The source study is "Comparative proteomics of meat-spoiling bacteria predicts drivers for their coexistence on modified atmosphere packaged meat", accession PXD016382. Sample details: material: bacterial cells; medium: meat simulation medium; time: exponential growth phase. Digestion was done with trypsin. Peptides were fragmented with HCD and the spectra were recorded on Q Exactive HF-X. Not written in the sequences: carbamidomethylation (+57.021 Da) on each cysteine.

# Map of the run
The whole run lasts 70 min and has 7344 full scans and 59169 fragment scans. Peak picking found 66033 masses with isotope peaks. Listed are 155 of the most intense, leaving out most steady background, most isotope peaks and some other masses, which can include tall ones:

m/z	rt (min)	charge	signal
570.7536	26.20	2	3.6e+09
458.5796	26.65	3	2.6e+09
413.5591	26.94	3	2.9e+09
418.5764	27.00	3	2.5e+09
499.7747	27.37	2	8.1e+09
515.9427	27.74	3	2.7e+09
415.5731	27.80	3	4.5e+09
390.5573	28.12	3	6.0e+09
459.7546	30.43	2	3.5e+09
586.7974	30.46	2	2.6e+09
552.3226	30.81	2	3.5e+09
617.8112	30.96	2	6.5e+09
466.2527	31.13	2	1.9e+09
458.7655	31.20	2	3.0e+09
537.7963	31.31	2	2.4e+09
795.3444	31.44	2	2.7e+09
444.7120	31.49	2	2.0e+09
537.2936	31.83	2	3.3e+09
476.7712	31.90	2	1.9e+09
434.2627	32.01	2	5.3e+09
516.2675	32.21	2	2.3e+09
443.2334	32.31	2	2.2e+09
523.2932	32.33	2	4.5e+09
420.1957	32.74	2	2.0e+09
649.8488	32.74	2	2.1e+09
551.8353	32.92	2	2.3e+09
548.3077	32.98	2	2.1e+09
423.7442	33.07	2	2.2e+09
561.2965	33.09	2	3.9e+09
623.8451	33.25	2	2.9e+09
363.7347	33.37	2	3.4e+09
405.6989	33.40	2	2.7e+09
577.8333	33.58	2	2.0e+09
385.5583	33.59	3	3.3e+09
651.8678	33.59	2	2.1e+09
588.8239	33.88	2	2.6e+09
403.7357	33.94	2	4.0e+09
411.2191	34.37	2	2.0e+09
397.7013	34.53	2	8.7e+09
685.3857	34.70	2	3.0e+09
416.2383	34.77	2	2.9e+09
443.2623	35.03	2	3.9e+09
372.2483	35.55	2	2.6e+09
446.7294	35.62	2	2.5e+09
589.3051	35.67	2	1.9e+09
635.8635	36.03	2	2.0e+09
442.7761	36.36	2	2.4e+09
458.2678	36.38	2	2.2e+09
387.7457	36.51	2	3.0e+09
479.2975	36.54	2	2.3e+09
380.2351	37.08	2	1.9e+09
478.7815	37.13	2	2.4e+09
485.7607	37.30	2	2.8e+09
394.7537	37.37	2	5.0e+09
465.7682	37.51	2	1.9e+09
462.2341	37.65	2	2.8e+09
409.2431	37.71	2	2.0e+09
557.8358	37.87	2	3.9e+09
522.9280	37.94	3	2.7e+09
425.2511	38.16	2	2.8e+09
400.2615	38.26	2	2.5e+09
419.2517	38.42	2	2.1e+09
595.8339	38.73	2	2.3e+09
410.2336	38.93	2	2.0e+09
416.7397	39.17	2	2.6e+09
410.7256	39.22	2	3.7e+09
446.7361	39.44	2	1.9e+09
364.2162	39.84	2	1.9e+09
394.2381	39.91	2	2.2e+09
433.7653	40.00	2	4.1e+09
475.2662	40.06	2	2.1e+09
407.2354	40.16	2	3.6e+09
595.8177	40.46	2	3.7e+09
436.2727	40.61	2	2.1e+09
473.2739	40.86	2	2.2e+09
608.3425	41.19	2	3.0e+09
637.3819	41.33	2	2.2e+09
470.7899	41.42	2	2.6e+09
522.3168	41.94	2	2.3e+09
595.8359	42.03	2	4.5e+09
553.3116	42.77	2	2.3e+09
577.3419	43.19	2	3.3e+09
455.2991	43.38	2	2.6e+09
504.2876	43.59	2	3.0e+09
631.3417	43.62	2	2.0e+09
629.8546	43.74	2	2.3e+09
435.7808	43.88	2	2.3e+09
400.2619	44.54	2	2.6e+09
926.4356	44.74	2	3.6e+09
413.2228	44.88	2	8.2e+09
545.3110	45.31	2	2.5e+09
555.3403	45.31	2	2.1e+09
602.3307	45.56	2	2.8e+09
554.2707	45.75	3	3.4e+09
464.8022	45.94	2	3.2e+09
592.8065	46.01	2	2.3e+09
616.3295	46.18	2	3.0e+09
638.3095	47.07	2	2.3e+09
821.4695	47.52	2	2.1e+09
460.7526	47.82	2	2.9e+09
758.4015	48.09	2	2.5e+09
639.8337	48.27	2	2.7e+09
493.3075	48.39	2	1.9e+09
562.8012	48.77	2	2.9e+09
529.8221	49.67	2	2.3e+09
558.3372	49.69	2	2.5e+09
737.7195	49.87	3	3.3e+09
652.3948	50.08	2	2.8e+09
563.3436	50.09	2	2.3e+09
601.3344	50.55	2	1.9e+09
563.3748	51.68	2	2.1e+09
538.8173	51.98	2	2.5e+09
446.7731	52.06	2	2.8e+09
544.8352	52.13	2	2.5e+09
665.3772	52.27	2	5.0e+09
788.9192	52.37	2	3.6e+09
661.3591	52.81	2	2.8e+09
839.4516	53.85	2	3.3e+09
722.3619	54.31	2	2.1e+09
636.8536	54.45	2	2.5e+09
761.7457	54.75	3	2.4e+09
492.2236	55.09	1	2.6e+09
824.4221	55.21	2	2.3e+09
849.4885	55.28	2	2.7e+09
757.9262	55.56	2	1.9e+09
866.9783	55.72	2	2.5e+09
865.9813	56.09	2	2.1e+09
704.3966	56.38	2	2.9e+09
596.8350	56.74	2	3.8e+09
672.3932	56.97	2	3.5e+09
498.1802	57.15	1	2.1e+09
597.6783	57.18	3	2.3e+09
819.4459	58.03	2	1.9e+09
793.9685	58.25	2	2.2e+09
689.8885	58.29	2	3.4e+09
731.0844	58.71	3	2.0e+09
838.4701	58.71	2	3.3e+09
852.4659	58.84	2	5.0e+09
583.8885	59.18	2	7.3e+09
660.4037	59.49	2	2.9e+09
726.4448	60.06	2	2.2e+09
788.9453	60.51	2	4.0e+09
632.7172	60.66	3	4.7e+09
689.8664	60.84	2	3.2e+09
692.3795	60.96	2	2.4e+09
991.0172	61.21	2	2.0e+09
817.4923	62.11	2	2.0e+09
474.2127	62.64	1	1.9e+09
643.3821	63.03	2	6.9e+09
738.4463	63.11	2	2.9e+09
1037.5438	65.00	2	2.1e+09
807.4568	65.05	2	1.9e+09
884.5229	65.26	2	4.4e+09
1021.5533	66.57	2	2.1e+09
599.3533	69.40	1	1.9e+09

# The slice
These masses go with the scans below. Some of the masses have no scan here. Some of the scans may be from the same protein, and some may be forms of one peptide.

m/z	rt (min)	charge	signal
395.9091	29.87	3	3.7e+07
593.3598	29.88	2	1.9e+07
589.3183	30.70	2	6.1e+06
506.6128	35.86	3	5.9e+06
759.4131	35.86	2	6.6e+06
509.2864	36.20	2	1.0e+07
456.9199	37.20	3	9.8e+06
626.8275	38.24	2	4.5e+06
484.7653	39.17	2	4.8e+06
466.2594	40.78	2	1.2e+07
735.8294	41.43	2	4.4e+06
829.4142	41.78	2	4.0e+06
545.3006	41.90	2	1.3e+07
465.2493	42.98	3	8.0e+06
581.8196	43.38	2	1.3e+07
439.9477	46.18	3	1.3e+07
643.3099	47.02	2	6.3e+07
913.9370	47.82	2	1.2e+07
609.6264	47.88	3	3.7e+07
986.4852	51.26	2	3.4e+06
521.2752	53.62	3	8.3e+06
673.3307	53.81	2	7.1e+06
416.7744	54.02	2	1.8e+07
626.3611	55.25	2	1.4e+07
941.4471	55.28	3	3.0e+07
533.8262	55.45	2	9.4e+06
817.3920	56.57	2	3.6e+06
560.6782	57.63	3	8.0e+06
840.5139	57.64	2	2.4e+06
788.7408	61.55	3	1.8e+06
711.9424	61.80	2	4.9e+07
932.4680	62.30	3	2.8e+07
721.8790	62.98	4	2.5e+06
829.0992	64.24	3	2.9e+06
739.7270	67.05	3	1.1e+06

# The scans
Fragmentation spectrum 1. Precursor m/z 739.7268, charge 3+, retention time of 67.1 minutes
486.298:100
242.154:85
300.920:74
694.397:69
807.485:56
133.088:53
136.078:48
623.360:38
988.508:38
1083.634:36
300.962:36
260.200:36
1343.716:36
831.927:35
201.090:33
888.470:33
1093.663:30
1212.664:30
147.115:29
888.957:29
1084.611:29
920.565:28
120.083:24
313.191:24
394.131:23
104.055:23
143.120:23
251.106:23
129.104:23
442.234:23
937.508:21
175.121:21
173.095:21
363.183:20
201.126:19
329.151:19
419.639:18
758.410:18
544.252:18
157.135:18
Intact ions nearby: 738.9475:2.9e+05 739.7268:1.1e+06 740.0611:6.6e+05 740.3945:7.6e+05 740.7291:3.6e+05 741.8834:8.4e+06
Leading candidate: AGIAEIM[Oxidation]TAMEYLIAHPEIK (confident)
Source protein: Peptidase T (pepT, A0A1D2LGF3)
Marked peaks:
104.055 → immonium M
129.104 → y1-18
136.078 → immonium Y
147.115 → y1
173.095 → internal-TA
201.090 → internal-AE
242.154 → b3
260.200 → y2
313.191 → b4
442.234 → b5
486.298 → y4
623.360 → y5
694.397 → y6
758.410 → y13(2+)
807.485 → y7
831.927 → y14(2+)
888.470 → y15(2+)
920.565 → y8
988.508 → y17(2+)
1083.634 → y9
1212.664 → y10
1343.716 → y11

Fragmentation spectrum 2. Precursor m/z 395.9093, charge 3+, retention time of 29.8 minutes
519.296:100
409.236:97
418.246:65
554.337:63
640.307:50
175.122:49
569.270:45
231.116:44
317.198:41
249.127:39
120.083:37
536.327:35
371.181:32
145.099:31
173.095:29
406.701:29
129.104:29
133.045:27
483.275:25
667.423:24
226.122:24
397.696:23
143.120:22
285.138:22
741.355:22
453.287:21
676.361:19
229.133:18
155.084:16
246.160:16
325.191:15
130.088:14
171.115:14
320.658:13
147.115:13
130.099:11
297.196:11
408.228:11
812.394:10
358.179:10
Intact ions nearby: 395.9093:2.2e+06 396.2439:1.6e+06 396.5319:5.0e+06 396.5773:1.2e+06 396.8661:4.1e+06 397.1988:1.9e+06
Leading candidate: KPGAVTITTAAR (confident)
Source protein: GTP cyclohydrolase 1 (folE, A0A1D2KB87)
Marked peaks:
175.122 → y1
226.122 → internal-PGA
229.133 → y2-17
246.160 → y2
317.198 → y3
325.191 → internal-PGAV
418.246 → y4
453.287 → b5
519.296 → y5
536.327 → b6-18
554.337 → b6
667.423 → b7
Likely co-fragmented peptide: EFVATACPHR, 3+, precursor 396.53. Ions: y3 409.236, y4 569.270, y5 640.307, y6 741.355, y7 812.394

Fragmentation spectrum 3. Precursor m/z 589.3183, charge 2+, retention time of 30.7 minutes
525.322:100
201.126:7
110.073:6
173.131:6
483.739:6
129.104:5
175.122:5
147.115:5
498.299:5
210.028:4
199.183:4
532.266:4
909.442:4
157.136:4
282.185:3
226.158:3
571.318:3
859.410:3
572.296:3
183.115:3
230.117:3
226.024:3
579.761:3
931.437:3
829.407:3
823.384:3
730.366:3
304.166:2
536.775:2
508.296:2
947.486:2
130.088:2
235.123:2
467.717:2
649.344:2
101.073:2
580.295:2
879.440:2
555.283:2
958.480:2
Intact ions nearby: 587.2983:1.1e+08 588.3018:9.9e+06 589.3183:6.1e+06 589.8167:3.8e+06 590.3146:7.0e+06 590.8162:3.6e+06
Leading candidate: ILQHMSYSAK (fairly confident)
Source protein: Lipid II flippase (murJ, A0A1D2LHK4)
Marked peaks:
110.073 → immonium H
130.088 → y1-17
147.115 → y1
199.183 → a2
201.126 → y2-17
467.717 → y8-17(2+)
555.283 → y5
580.295 → prec-18(2+)
823.384 → y7

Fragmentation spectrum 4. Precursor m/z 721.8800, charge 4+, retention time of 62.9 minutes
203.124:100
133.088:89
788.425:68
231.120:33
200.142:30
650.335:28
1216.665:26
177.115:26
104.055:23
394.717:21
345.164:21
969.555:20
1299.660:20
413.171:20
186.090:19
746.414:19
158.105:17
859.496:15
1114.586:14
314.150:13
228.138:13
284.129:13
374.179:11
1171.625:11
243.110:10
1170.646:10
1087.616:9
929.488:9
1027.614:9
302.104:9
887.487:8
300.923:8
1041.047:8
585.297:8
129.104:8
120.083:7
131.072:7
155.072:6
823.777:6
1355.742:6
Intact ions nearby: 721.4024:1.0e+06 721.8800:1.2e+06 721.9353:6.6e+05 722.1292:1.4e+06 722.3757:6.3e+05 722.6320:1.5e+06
Leading candidate: MVNAGALFAEFHALLPADEVPEKTEGK (fairly confident)
Source protein: Peptidase T (pepT, A0A1D2LGF3)
Marked peaks:
104.055 → immonium M
120.083 → immonium F
129.104 → y1-18
186.090 → internal-NA
203.124 → a2
231.120 → b2
284.129 → internal-PAD
314.150 → internal-NAGA
345.164 → b3
394.717 → y7(2+)
413.171 → internal-PADE
650.335 → y12(2+)
788.425 → y7
823.777 → y23(3+)
1041.047 → y19(2+)
1114.586 → y20(2+)
1299.660 → y12
Likely co-fragmented peptide: NIEDLLSEEILR, 2+, precursor 722.40. Ions: b2 228.138, b5 585.297, y6 746.414, y7 859.496, y9 1087.616, y10 1216.665

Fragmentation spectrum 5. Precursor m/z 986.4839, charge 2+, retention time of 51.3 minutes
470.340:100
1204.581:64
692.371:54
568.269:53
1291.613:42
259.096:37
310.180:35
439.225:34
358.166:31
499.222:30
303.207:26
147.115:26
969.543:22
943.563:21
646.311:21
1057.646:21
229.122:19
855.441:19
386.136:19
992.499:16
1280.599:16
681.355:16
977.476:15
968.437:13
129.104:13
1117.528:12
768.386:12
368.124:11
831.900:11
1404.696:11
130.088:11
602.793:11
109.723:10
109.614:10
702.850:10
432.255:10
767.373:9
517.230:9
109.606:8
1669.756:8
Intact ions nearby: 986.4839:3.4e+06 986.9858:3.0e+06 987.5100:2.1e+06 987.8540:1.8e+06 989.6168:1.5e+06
Leading candidate: [Gln->pyro-Glu]-QVVEELSPDHYPYEGVK (confident)
Source protein: Dihydrofolate reductase (CNY62_05085, A0A1D2LP81)
Marked peaks:
129.104 → y1-18
130.088 → y1-17
147.115 → y1
229.122 → internal-VE
259.096 → internal-EE
303.207 → y3
310.180 → b3
358.166 → internal-VEE
432.255 → y4
439.225 → b4
568.269 → b5
602.793 → y10(2+)
646.311 → y11(2+)
681.355 → b6
692.371 → y6
702.850 → y12(2+)
767.373 → y13(2+)
768.386 → b7
831.900 → y14(2+)
855.441 → y7
977.476 → prec-18(2+)
992.499 → y8
1117.528 → b10
1204.581 → y10
1280.599 → b11
1291.613 → y11
1404.696 → y12
1669.756 → b14

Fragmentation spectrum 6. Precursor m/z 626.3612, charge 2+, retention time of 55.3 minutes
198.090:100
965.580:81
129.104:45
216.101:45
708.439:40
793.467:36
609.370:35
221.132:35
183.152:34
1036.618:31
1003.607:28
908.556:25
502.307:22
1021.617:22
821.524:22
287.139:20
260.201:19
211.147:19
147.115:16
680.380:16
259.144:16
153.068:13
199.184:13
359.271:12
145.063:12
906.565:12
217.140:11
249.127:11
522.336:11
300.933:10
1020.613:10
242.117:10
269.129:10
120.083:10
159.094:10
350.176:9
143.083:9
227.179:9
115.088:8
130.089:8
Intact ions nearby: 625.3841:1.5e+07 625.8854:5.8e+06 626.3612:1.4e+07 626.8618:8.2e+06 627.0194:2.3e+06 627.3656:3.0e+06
Leading candidate: GSAAGSLVSYVLK (confident)
Source protein: DNA polymerase III subunit alpha (CNY62_08770, A0A1D2LZ02)
Marked peaks:
115.088 → internal-AA-28
129.104 → y1-18
130.089 → y1-17
143.083 → internal-AA
145.063 → b2
147.115 → y1
198.090 → b3-18
216.101 → b3
259.144 → a4
260.201 → y2
269.129 → b4-18
287.139 → b4
350.176 → internal-VSY
359.271 → y3
522.336 → y4
609.370 → y5
708.439 → y6
821.524 → y7
908.556 → y8
965.580 → y9
1036.618 → y10

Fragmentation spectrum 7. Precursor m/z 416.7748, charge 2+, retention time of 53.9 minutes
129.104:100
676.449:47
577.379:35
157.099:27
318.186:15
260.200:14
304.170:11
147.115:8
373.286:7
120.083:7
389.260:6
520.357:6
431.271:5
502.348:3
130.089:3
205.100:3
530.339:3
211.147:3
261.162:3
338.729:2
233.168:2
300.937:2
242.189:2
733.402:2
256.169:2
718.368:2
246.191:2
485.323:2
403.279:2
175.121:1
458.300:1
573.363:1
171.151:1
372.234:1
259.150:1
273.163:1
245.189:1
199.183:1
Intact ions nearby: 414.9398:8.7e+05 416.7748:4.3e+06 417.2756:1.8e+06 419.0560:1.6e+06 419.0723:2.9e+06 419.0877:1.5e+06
Leading candidate: GVVGFLLK (confident)
Source protein: DNA-binding response regulator (CNY62_07035, A0A1D2LSY2)
Marked peaks:
120.083 → immonium F
129.104 → a2
130.089 → y1-17
147.115 → y1
157.099 → b2
205.100 → internal-GF
233.168 → internal-FL-28
242.189 → y2-18
256.169 → b3
260.200 → y2
261.162 → internal-FL
304.170 → internal-VGF
318.186 → internal-GFL
338.729 → y6(2+)
373.286 → y3
431.271 → internal-GFLL
502.348 → y4-18
520.357 → y4
577.379 → y5
676.449 → y6

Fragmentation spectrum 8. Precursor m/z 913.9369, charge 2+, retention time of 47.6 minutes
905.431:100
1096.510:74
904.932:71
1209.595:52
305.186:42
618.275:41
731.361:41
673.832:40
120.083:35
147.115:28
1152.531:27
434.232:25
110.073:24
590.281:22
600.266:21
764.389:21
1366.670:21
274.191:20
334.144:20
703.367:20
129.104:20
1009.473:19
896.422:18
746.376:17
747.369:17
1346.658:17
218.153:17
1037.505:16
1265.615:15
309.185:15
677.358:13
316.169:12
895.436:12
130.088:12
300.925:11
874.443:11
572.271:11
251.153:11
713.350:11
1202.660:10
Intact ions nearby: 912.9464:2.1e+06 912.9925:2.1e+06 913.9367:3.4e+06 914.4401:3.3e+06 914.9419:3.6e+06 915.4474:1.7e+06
Leading candidate: EGFFHLSNMSGSVESAK (confident)
Source protein: Peptidase T (pepT, A0A1D2LGF3)
Marked peaks:
110.073 → immonium H
120.083 → immonium F
129.104 → y1-18
130.088 → y1-17
147.115 → y1
218.153 → y2
251.153 → internal-HL
305.186 → y3
334.144 → b3
434.232 → y4
590.281 → a5
600.266 → b5-18
618.275 → b5
673.832 → y13(2+)
677.358 → y7
703.367 → a6
713.350 → b6-18
731.361 → b6
746.376 → y8-18
747.369 → y14(2+)
764.389 → y8
895.436 → y9
904.932 → prec-18(2+)
905.431 → prec-18(2+) isotope
1009.473 → y10
1096.510 → y11
1209.595 → y12
1346.658 → y13

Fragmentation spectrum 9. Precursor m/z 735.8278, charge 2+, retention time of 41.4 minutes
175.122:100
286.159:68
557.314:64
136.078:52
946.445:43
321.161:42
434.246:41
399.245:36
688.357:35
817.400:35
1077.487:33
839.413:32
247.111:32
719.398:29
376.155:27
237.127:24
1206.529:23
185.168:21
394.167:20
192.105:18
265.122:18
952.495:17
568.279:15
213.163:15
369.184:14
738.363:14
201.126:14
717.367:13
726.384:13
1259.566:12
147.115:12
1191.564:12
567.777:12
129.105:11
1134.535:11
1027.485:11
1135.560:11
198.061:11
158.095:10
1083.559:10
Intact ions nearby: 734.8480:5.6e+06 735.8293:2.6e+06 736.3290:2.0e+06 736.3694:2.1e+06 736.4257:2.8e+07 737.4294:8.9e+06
Leading candidate: YTEMEEMPAVDR (confident)
Source protein: DNA polymerase III subunit alpha (CNY62_08770, A0A1D2LZ02)
Marked peaks:
136.078 → immonium Y
158.095 → y1-17
175.122 → y1
237.127 → a2
247.111 → b2-18
265.122 → b2
376.155 → b3-18
394.167 → b3
557.314 → y5
688.357 → y6
817.400 → y7
946.445 → y8
1077.487 → y9
1206.529 → y10

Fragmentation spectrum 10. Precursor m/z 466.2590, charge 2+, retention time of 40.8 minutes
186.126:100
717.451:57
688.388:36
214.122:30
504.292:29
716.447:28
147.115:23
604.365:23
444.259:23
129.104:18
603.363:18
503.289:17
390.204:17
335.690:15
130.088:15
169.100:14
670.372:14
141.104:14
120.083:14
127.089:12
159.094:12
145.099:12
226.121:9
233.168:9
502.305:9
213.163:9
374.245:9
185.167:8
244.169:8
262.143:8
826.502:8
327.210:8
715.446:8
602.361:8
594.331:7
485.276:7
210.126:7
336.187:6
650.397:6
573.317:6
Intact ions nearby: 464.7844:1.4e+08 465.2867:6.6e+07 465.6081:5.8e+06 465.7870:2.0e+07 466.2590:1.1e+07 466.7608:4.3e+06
Leading candidate: GSVWQNIK (confident)
Source protein: MFS transporter (niaP, A0A1D2KWC9)
Marked peaks:
130.088 → y1-17
147.115 → y1
159.094 → immonium W
226.121 → b3-18
374.245 → y3
485.276 → y4-17
502.305 → y4
688.388 → y5

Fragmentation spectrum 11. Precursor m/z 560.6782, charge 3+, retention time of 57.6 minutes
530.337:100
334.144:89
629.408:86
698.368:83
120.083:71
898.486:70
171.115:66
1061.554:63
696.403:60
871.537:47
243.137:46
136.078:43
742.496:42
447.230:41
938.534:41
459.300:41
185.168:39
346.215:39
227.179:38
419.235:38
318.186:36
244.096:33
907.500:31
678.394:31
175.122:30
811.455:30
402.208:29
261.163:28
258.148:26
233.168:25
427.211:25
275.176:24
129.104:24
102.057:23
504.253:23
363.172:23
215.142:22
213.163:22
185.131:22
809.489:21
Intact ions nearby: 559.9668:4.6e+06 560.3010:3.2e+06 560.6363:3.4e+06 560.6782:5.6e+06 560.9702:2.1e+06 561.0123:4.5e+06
Leading candidate: EKIEPVIEIVALAQK (confident)
Source protein: Peptidase T (pepT, A0A1D2LGF3)
Marked peaks:
102.057 → a1
129.104 → y1-18
258.148 → b2
275.176 → y2
346.215 → y3
459.300 → y4
530.337 → y5
629.408 → y6
678.394 → b6-18
696.403 → b6
742.496 → y7
809.489 → b7
871.537 → y8
938.534 → b8
Likely co-fragmented peptide: IGADFLYSLGTLHDR, 3+, precursor 559.97. Ions: b2 171.115, y1 175.122, y3 427.211, b5 504.253, y6 698.368, y7 811.455, y8 898.486, y9 1061.554

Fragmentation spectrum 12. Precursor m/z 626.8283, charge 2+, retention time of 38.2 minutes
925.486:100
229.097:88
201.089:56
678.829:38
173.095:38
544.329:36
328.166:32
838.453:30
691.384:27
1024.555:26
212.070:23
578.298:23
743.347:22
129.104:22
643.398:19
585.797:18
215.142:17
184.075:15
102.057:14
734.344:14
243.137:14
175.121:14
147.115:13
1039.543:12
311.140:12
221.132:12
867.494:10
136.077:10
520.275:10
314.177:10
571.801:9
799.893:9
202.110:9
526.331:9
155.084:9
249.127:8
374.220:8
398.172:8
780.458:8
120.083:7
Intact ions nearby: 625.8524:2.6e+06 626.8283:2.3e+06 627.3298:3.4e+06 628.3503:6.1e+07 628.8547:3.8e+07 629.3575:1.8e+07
Leading candidate: NNVSFINSTTR (confident)
Source protein: Regulatory protein YycH domain-containing protein (CNY62_05435, A0A291KFQ8)
Marked peaks:
120.083 → immonium F
175.121 → y1
212.070 → b2-17
229.097 → b2
311.140 → b3-17
328.166 → b3
398.172 → b4-17
578.298 → y5
691.384 → y6
838.453 → y7
925.486 → y8
1024.555 → y9

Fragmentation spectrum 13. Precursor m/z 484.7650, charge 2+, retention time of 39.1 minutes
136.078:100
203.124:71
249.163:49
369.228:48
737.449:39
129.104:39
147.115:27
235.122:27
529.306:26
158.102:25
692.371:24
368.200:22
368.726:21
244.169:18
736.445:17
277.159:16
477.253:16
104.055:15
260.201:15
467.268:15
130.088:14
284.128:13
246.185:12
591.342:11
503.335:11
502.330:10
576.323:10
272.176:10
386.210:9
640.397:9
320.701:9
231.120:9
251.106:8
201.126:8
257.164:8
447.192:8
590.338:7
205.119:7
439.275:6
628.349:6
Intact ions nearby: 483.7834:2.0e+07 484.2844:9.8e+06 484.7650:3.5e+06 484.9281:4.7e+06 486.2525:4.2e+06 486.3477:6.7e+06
Leading candidate: YLYPADVK (confident)
Source protein: DNA polymerase III subunit alpha (CNY62_08770, A0A1D2LZ02)
Marked peaks:
129.104 → y1-18
130.088 → y1-17
136.078 → immonium Y
147.115 → y1
246.185 → y2
249.163 → a2
277.159 → b2
284.128 → internal-PAD
447.192 → internal-YPAD
529.306 → y5
692.371 → y6

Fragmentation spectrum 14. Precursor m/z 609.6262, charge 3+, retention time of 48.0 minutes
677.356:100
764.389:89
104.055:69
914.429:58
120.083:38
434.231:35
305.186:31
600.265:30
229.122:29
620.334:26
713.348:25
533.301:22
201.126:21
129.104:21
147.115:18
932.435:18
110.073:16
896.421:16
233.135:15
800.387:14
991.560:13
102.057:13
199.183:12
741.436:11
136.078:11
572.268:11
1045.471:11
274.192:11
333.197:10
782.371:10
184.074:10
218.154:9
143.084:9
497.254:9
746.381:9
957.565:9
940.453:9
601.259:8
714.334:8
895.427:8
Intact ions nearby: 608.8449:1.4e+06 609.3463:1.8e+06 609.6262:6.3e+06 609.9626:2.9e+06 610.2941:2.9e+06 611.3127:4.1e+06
Same neutral mass as scan 8, in a different charge state and at about the same time. Recurring here: scan 8's y1, y2, y3, y4, y7, y8 and y9.
Leading candidate: EGFFHLSNMSGSVESAK (confident)
Source protein: Peptidase T (pepT, A0A1D2LGF3)
Marked peaks:
102.057 → a1
104.055 → immonium M
110.073 → immonium H
120.083 → immonium F
129.104 → y1-18
147.115 → y1
201.126 → y2-17
218.154 → y2
229.122 → internal-VE
305.186 → y3
434.231 → y4
533.301 → y5
600.265 → b5-18
620.334 → y6
677.356 → y7
713.348 → b6-18
746.381 → y8-18
764.389 → y8
800.387 → b7-18
895.427 → y9
914.429 → b8-18
932.435 → b8
1045.471 → b9-18

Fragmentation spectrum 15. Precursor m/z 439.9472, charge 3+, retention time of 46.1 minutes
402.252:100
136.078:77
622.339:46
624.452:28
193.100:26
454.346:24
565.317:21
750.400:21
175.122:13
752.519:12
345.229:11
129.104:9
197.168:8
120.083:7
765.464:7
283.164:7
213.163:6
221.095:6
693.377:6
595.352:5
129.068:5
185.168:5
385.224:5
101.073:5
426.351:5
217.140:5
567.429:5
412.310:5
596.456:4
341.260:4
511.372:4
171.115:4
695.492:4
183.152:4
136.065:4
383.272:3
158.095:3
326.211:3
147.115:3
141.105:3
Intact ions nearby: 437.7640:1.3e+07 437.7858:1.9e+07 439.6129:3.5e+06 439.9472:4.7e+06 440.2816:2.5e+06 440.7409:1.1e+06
Leading candidate: unknown

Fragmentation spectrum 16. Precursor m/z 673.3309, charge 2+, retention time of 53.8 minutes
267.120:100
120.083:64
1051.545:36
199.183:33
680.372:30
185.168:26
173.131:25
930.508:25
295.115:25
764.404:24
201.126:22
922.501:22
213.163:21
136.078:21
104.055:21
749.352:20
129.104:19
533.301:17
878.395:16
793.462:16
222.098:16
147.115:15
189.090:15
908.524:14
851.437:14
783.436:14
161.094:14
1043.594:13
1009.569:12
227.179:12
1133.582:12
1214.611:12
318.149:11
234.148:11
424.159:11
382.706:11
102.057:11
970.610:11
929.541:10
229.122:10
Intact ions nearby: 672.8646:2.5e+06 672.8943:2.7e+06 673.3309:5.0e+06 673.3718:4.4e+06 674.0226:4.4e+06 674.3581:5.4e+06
Leading candidate: MYEEIFSGLEK (confident)
Source protein: GTP cyclohydrolase 1 (folE, A0A1D2KB87)
Marked peaks:
102.057 → immonium E
104.055 → immonium M
120.083 → immonium F
129.104 → y1-18
136.078 → immonium Y
147.115 → y1
267.120 → a2
295.115 → b2
424.159 → b3
533.301 → y5
680.372 → y6
793.462 → y7
922.501 → y8
1051.545 → y9
1214.611 → y10

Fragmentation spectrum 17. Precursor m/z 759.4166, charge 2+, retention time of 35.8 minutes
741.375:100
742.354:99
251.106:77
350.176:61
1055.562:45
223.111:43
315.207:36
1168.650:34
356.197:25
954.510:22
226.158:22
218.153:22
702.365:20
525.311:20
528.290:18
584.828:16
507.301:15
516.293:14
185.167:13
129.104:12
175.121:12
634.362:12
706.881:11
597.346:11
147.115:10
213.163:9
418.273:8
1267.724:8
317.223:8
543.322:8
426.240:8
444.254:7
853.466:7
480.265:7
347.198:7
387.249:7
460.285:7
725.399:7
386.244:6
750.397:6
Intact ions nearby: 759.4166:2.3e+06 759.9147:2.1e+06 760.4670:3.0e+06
Leading candidate: SYVLTTQQHLEAK (confident)
Source protein: Dihydrofolate reductase (CNY62_05085, A0A1D2LP81)
Marked peaks:
129.104 → y1-18
147.115 → y1
185.167 → internal-VL-28
213.163 → internal-VL
218.153 → y2
223.111 → a2
251.106 → b2
347.198 → y3
350.176 → b3
444.254 → internal-LTTQ
460.285 → y4
528.290 → y9(2+)
584.828 → y10(2+)
597.346 → y5
634.362 → y11(2+)
706.881 → y12-18(2+)
725.399 → y6
750.397 → prec-18(2+)
853.466 → y7
954.510 → y8
1055.562 → y9
1168.650 → y10
1267.724 → y11

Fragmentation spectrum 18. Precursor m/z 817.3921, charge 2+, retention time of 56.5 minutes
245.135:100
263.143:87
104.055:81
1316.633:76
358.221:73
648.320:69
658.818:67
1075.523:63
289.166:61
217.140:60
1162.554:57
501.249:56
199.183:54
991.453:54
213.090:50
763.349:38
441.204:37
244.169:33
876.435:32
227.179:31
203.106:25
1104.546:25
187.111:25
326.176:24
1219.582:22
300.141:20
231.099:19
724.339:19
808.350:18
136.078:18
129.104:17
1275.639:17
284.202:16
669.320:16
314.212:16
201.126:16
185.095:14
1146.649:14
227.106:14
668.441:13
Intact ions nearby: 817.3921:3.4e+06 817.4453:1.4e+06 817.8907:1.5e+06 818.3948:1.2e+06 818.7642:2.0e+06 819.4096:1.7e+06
Leading candidate: VSMPDIDLDFPDNR (confident)
Source protein: DNA polymerase III subunit alpha (CNY62_08770, A0A1D2LZ02)
Marked peaks:
104.055 → immonium M
185.095 → internal-PD-28
187.111 → b2
213.090 → internal-PD
289.166 → y2
300.141 → b3-18
326.176 → internal-PDI
441.204 → internal-PDID
501.249 → y4
648.320 → y5
658.818 → y11(2+)
669.320 → internal-PDIDLD
724.339 → y12(2+)
763.349 → y6
876.435 → y7
1104.546 → y9
1219.582 → y10
1316.633 → y11

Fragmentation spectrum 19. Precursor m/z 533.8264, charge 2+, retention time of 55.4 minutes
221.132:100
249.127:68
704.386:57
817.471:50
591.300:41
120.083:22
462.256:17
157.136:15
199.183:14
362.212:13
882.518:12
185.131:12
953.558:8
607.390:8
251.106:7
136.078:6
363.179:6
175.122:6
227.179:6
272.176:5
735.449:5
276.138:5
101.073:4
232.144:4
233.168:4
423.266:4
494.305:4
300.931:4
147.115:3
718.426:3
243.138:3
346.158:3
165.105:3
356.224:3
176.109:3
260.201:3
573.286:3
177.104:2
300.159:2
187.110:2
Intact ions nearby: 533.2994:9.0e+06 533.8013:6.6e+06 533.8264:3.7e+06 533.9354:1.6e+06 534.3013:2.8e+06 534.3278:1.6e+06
Leading candidate: IAFQLAYLK (confident)
Source protein: DNA polymerase III subunit alpha (CNY62_08770, A0A1D2LZ02)
Marked peaks:
101.073 → immonium Q
120.083 → immonium F
136.078 → immonium Y
147.115 → y1
157.136 → a2
185.131 → b2
260.201 → y2
423.266 → y3
494.305 → y4
607.390 → y5
718.426 → y6-17
735.449 → y6
882.518 → y7
953.558 → y8
Likely co-fragmented peptide: TFIIEVMGR, 2+, precursor 533.30. Ions: y1 175.122, y2 232.144, b2 249.127, b3 362.212, y4 462.256, y5 591.300, y6 704.386, y7 817.471

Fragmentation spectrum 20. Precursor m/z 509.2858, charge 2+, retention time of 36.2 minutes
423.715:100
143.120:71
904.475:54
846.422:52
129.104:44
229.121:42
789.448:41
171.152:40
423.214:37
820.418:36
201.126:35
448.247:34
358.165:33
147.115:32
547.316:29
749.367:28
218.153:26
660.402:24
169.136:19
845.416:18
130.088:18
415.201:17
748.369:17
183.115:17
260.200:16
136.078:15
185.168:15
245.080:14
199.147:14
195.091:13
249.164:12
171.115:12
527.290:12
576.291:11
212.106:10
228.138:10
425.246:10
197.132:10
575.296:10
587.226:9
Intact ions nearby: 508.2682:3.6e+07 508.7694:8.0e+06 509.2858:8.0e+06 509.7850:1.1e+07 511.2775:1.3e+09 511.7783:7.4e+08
Leading candidate: IDELVTEAK (confident)
Source protein: DNA polymerase III subunit alpha (CNY62_08770, A0A1D2LZ02)
Marked peaks:
129.104 → y1-18
130.088 → y1-17
147.115 → y1
201.126 → a2
218.153 → y2
229.121 → b2
358.165 → b3
448.247 → y4
547.316 → y5
660.402 → y6
789.448 → y7
904.475 → y8

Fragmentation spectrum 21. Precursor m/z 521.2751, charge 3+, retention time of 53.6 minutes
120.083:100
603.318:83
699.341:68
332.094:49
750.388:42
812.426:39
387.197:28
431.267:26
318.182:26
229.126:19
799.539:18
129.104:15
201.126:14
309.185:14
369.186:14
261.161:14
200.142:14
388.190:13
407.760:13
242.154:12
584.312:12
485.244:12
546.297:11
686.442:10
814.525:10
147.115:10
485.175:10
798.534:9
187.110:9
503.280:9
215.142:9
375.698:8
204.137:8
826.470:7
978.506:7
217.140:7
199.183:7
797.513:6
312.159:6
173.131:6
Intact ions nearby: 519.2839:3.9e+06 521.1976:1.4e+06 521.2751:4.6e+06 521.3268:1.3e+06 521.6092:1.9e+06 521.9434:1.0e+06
Leading candidate: KGDSPVDLFGDLGGGK (confident)
Source protein: DNA polymerase III subunit alpha (CNY62_08770, A0A1D2LZ02)
Marked peaks:
120.083 → immonium F
129.104 → y1-18
147.115 → y1
187.110 → y2-17
204.137 → y2
261.161 → y3
312.159 → internal-PVD
318.182 → y4
375.698 → y8(2+)
388.190 → b4
431.267 → y5
485.244 → b5
546.297 → y6
584.312 → b6
603.318 → y7
699.341 → b7
750.388 → y8
812.426 → b8
978.506 → y10

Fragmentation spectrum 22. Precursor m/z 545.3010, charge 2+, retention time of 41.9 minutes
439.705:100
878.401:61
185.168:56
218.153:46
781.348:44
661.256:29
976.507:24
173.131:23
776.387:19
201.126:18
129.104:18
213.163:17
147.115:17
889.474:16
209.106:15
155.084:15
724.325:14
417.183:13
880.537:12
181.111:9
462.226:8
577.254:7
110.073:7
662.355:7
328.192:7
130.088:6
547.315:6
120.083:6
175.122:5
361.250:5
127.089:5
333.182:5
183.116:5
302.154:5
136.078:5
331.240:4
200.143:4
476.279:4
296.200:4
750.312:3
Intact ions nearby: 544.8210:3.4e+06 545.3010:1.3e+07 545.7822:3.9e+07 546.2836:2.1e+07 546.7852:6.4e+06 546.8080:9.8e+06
Leading candidate: ISLNDADTLK (confident)
Source protein: DNA polymerase III subunit alpha (CNY62_08770, A0A1D2LZ02)
Marked peaks:
129.104 → y1-18
130.088 → y1-17
147.115 → y1
173.131 → a2
183.116 → b2-18
201.126 → b2
296.200 → b3-18
361.250 → y3
476.279 → y4
547.315 → y5
776.387 → y7
889.474 → y8
976.507 → y9
Likely co-fragmented peptide: VLPGFDEDAK, 2+, precursor 545.78. Ions: b2 213.163, y2 218.153, y3 333.182, y4 462.226, y5 577.254, y6 724.325, y7 781.348, y8 878.401

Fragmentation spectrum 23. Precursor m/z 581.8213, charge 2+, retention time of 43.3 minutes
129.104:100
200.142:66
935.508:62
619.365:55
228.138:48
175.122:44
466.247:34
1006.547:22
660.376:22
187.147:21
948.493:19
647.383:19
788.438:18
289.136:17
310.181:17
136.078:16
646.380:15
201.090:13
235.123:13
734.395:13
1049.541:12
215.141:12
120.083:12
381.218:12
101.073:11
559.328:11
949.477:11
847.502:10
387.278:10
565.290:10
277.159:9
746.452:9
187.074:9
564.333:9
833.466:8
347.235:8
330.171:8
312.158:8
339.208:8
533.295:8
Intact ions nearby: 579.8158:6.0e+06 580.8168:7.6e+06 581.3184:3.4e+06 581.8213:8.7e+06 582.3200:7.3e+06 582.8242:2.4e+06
Leading candidate: ITDVDPIAYR (fairly confident)
Source protein: DNA polymerase III subunit alpha (CNY62_08770, A0A1D2LZ02)
Marked peaks:
136.078 → immonium Y
175.122 → y1
187.147 → a2
215.141 → b2
312.158 → b3-18
330.171 → b3
619.365 → y5
734.395 → y6
833.466 → y7
948.493 → y8
1049.541 → y9

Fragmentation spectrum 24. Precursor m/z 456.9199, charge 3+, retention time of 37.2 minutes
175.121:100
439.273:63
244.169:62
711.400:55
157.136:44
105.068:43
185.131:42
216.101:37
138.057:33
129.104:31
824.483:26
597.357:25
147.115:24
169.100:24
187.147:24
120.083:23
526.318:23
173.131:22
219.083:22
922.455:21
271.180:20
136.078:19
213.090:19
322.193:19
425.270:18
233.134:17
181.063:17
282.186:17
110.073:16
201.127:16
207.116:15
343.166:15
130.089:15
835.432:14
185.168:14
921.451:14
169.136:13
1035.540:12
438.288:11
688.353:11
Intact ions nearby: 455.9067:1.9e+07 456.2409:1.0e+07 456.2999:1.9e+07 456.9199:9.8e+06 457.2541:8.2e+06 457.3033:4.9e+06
Leading candidate: SQETVINATLHR (confident)
Source protein: Regulatory protein YycH domain-containing protein (CNY62_05435, A0A291KFQ8)
Marked peaks:
110.073 → immonium H
175.121 → y1
216.101 → b2
425.270 → y3
526.318 → y4
597.357 → y5
711.400 → y6
824.483 → y7

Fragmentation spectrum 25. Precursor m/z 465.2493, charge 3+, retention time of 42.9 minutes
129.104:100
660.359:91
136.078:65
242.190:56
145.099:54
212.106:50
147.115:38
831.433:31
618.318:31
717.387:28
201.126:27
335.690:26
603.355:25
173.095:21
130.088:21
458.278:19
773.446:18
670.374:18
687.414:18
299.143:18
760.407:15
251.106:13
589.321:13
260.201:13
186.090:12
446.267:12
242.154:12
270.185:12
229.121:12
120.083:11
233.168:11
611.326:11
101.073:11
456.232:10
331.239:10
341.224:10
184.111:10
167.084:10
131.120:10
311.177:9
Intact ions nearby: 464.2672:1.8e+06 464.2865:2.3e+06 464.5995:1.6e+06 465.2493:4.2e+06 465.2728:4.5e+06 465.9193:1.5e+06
Leading candidate: TAANYLHELAYK (fairly confident)
Source protein: DNA polymerase III subunit alpha (CNY62_08770, A0A1D2LZ02)
Marked peaks:
130.088 → y1-17
136.078 → immonium Y
145.099 → a2
147.115 → y1
173.095 → b2
611.326 → y10(2+)
760.407 → y6

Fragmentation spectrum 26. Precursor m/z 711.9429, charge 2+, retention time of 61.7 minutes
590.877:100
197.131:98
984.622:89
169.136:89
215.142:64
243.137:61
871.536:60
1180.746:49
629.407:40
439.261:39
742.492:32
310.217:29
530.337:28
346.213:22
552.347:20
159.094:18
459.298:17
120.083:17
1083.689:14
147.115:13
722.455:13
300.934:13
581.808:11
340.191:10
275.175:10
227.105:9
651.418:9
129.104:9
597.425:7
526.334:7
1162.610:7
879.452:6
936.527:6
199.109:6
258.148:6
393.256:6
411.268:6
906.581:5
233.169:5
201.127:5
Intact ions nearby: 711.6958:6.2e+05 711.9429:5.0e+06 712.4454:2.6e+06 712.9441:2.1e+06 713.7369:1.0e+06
Against scan 11, this peptide measures about 257.14 Da lighter. Shared peaks include that scan's y2, y3, y4, y5, y6, y7 and y8. Shifted by that mass: that scan's b6 to 439.261 (b4 here), b7 to 552.347 (b5 here).
Leading candidate: IEPVIEIVALAQK (confident)
Source protein: Peptidase T (pepT, A0A1D2LGF3)
Marked peaks:
129.104 → y1-18
147.115 → y1
169.136 → internal-PV-28
197.131 → internal-PV
199.109 → internal-EP-28
215.142 → a2
227.105 → internal-EP
243.137 → b2
258.148 → y2-17
275.175 → y2
310.217 → internal-PVI
340.191 → b3
346.213 → y3
411.268 → a4
439.261 → b4
459.298 → y4
530.337 → y5
552.347 → b5
590.877 → y11(2+)
629.407 → y6
651.418 → internal-PVIEIV
742.492 → y7
871.536 → y8
984.622 → y9
1083.689 → y10
1180.746 → y11

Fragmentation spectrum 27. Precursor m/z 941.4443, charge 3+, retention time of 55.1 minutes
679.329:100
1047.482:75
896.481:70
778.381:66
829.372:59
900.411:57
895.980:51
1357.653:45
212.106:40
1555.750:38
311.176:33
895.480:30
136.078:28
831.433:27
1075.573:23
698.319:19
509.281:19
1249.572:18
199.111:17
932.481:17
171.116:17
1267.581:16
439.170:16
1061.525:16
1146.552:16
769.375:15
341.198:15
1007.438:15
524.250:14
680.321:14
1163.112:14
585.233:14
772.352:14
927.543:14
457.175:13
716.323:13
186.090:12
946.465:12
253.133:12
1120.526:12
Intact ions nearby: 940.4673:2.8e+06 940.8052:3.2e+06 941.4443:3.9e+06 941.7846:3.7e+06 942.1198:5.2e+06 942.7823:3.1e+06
Leading candidate: GGTDGSQLSYMGLPTPNVFAGGENMHGK (fairly confident)
Source protein: Peptidase T (pepT, A0A1D2LGF3)
Marked peaks:
136.078 → immonium Y
171.116 → internal-GL
186.090 → internal-AGG
199.111 → internal-PT
212.106 → internal-PN
311.176 → internal-PNV
341.198 → y3
439.170 → internal-SYMG
457.175 → b6-18
509.281 → internal-PTPNV
524.250 → y10(2+)
585.233 → b7-18
679.329 → y13(2+)
698.319 → b8-18
769.375 → y15-18(2+)
772.352 → y7
778.381 → y15(2+)
829.372 → y8
900.411 → y9
1047.482 → y10
1146.552 → y11
1249.572 → b13-18
1267.581 → b13
1357.653 → y13
1555.750 → y15

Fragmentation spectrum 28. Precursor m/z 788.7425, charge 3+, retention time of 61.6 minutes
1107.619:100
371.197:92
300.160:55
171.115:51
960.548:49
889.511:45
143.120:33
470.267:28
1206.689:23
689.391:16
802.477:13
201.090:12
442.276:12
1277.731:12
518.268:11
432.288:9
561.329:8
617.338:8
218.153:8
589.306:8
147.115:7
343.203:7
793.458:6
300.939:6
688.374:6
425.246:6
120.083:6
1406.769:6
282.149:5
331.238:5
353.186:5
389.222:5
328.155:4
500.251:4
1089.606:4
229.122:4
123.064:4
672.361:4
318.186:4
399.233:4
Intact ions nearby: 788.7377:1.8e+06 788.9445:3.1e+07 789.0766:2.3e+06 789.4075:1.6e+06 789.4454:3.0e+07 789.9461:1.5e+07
Leading candidate: GDLDVATIGFLAHVDTATDFTGK (tentative)
Source protein: Peptidase T (pepT, A0A1D2LGF3), if the peptide is right
Marked peaks:
120.083 → immonium F
147.115 → y1

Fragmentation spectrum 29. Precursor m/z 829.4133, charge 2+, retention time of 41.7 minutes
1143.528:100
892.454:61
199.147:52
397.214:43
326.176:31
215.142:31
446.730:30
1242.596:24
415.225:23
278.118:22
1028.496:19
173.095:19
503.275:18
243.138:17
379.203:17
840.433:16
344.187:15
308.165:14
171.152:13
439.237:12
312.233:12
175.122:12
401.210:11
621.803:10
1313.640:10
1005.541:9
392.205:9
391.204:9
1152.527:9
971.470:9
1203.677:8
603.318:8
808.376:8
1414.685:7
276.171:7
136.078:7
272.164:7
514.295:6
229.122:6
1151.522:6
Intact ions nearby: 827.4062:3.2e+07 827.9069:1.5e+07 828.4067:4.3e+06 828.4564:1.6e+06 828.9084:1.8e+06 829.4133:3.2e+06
Leading candidate: EITAVN[Deamidated]GMSSQVYTR as its M+1 isotope (fairly confident)
Source protein: Dihydrofolate reductase (CNY62_05085, A0A1D2LP81)
Marked peaks:
136.078 → immonium Y
173.095 → internal-TA
175.122 → y1
215.142 → a2
243.138 → b2
272.164 → internal-TAV
276.171 → y2
326.176 → b3-18
344.187 → b3
391.204 → internal-QVY
397.214 → b4-18
415.225 → b4
439.237 → y3
514.295 → b5
621.803 → y11(2+)
840.433 → y7
971.470 → y8
1028.496 → y9
1143.528 → y10
1242.596 → y11
1313.640 → y12
1414.685 → y13

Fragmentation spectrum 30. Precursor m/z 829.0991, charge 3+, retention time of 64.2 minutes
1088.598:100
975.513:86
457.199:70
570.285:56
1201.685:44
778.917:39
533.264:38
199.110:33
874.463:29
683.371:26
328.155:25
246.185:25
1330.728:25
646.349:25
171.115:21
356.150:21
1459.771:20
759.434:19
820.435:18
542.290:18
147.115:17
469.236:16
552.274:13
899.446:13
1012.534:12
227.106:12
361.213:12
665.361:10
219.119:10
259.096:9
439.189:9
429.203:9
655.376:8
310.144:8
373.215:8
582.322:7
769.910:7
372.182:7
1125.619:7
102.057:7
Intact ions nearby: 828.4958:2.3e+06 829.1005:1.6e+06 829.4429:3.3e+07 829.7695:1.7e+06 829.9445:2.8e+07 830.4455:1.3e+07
Leading candidate: M[Oxidation]VNAGALFAEFHALLPADEVPEK (tentative)
Source protein: Peptidase T (pepT, A0A1D2LGF3), if the peptide is right
Marked peaks:
147.115 → y1
219.119 → a2
373.215 → y3
582.322 → y11-18(2+)

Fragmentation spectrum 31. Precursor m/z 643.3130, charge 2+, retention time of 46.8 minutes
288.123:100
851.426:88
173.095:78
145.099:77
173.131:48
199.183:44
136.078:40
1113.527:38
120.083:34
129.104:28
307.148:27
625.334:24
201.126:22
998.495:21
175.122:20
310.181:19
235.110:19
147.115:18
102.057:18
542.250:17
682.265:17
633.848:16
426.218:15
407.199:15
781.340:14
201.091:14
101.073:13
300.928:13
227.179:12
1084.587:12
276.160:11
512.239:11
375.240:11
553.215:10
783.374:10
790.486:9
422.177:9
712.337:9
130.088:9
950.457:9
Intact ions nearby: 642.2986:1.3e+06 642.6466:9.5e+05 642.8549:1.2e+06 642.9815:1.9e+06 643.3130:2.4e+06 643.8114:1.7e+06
Leading candidate: TADFPELSDYK (confident)
Source protein: Peptidase T (pepT, A0A1D2LGF3)
Marked peaks:
102.057 → immonium E
120.083 → immonium F
129.104 → y1-18
130.088 → y1-17
136.078 → immonium Y
145.099 → a2
147.115 → y1
173.095 → b2
173.131 → internal-LS-28
201.126 → internal-LS
288.123 → b3
310.181 → y2
407.199 → y3-18
426.218 → y7(2+)
512.239 → y4
542.250 → internal-PELSD
625.334 → y5
851.426 → y7
998.495 → y8
1113.527 → y9

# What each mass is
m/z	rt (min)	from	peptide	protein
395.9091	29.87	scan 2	KPGAVTITTAAR	folE
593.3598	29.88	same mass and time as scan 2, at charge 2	KPGAVTITTAAR	folE
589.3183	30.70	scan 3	ILQHMSYSAK	murJ
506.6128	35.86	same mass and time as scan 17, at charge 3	SYVLTTQQHLEAK	Dihydrofolate reductase (A0A1D2LP81)
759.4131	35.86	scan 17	SYVLTTQQHLEAK	Dihydrofolate reductase (A0A1D2LP81)
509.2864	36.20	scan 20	IDELVTEAK	DNA polymerase III subunit alpha (A0A1D2LZ02)
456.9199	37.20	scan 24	SQETVINATLHR	Regulatory protein YycH domain-containing protein (A0A291KFQ8)
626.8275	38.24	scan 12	NNVSFINSTTR	Regulatory protein YycH domain-containing protein (A0A291KFQ8)
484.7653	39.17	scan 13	YLYPADVK	DNA polymerase III subunit alpha (A0A1D2LZ02)
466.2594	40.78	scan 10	GSVWQNIK	niaP
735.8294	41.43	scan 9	YTEMEEMPAVDR	DNA polymerase III subunit alpha (A0A1D2LZ02)
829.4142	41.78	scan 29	EITAVN[Deamidated]GMSSQVYTR as its M+1 isotope	Dihydrofolate reductase (A0A1D2LP81)
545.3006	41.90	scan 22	ISLNDADTLK	DNA polymerase III subunit alpha (A0A1D2LZ02)
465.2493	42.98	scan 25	TAANYLHELAYK	DNA polymerase III subunit alpha (A0A1D2LZ02)
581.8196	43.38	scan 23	ITDVDPIAYR	DNA polymerase III subunit alpha (A0A1D2LZ02)
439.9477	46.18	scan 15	unlabelled	-
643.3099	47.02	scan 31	TADFPELSDYK	pepT
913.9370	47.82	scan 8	EGFFHLSNMSGSVESAK	pepT
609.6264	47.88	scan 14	EGFFHLSNMSGSVESAK	pepT
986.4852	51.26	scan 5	[Gln->pyro-Glu]-QVVEELSPDHYPYEGVK	Dihydrofolate reductase (A0A1D2LP81)
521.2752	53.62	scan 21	KGDSPVDLFGDLGGGK	DNA polymerase III subunit alpha (A0A1D2LZ02)
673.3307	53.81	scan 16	MYEEIFSGLEK	folE
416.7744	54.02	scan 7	GVVGFLLK	DNA-binding response regulator (A0A1D2LSY2)
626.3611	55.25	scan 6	GSAAGSLVSYVLK	DNA polymerase III subunit alpha (A0A1D2LZ02)
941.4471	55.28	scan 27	GGTDGSQLSYMGLPTPNVFAGGENMHGK	pepT
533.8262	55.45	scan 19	IAFQLAYLK	DNA polymerase III subunit alpha (A0A1D2LZ02)
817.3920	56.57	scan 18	VSMPDIDLDFPDNR	DNA polymerase III subunit alpha (A0A1D2LZ02)
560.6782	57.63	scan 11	EKIEPVIEIVALAQK	pepT
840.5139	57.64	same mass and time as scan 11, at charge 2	EKIEPVIEIVALAQK	pepT
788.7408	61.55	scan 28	GDLDVATIGFLAHVDTATDFTGK (uncertain)	pepT, if the peptide is right
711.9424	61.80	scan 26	IEPVIEIVALAQK	pepT
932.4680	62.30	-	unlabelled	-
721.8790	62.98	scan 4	MVNAGALFAEFHALLPADEVPEKTEGK	pepT
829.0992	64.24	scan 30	M[Oxidation]VNAGALFAEFHALLPADEVPEK (uncertain)	pepT, if the peptide is right
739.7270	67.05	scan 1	AGIAEIM[Oxidation]TAMEYLIAHPEIK	pepT

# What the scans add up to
- Scans 1, 4, 8, 11, 14, 26, 27 and 31: 7 peptides of Peptidase T (pepT, A0A1D2LGF3). These scans cover residues 114-124, 143-162, 232-275, 324-338 and 354-381 of its 406 residues. Scans 28 and 30 may belong here too.
- Scans 2 and 16: 2 peptides of GTP cyclohydrolase 1 (folE, A0A1D2KB87). These scans cover residues 38-48 and 157-168 of its 186 residues.
- Scans 5, 17 and 29: 3 peptides of Dihydrofolate reductase (CNY62_05085, A0A1D2LP81). These scans cover residues 60-89 and 164-178 of its 178 residues.
- Scans 6, 9, 13, 18, 19, 20, 21, 22, 23 and 25: 10 peptides of DNA polymerase III subunit alpha (CNY62_08770, A0A1D2LZ02). These scans cover residues 22-30, 181-188, 265-276, 331-353, 365-378, 551-560, 722-730, 868-883 and 890-901 of its 1098 residues.
- Scans 12 and 24: 2 peptides of Regulatory protein YycH domain-containing protein (CNY62_05435, A0A291KFQ8). These scans cover residues 75-86 and 156-166 of its 426 residues.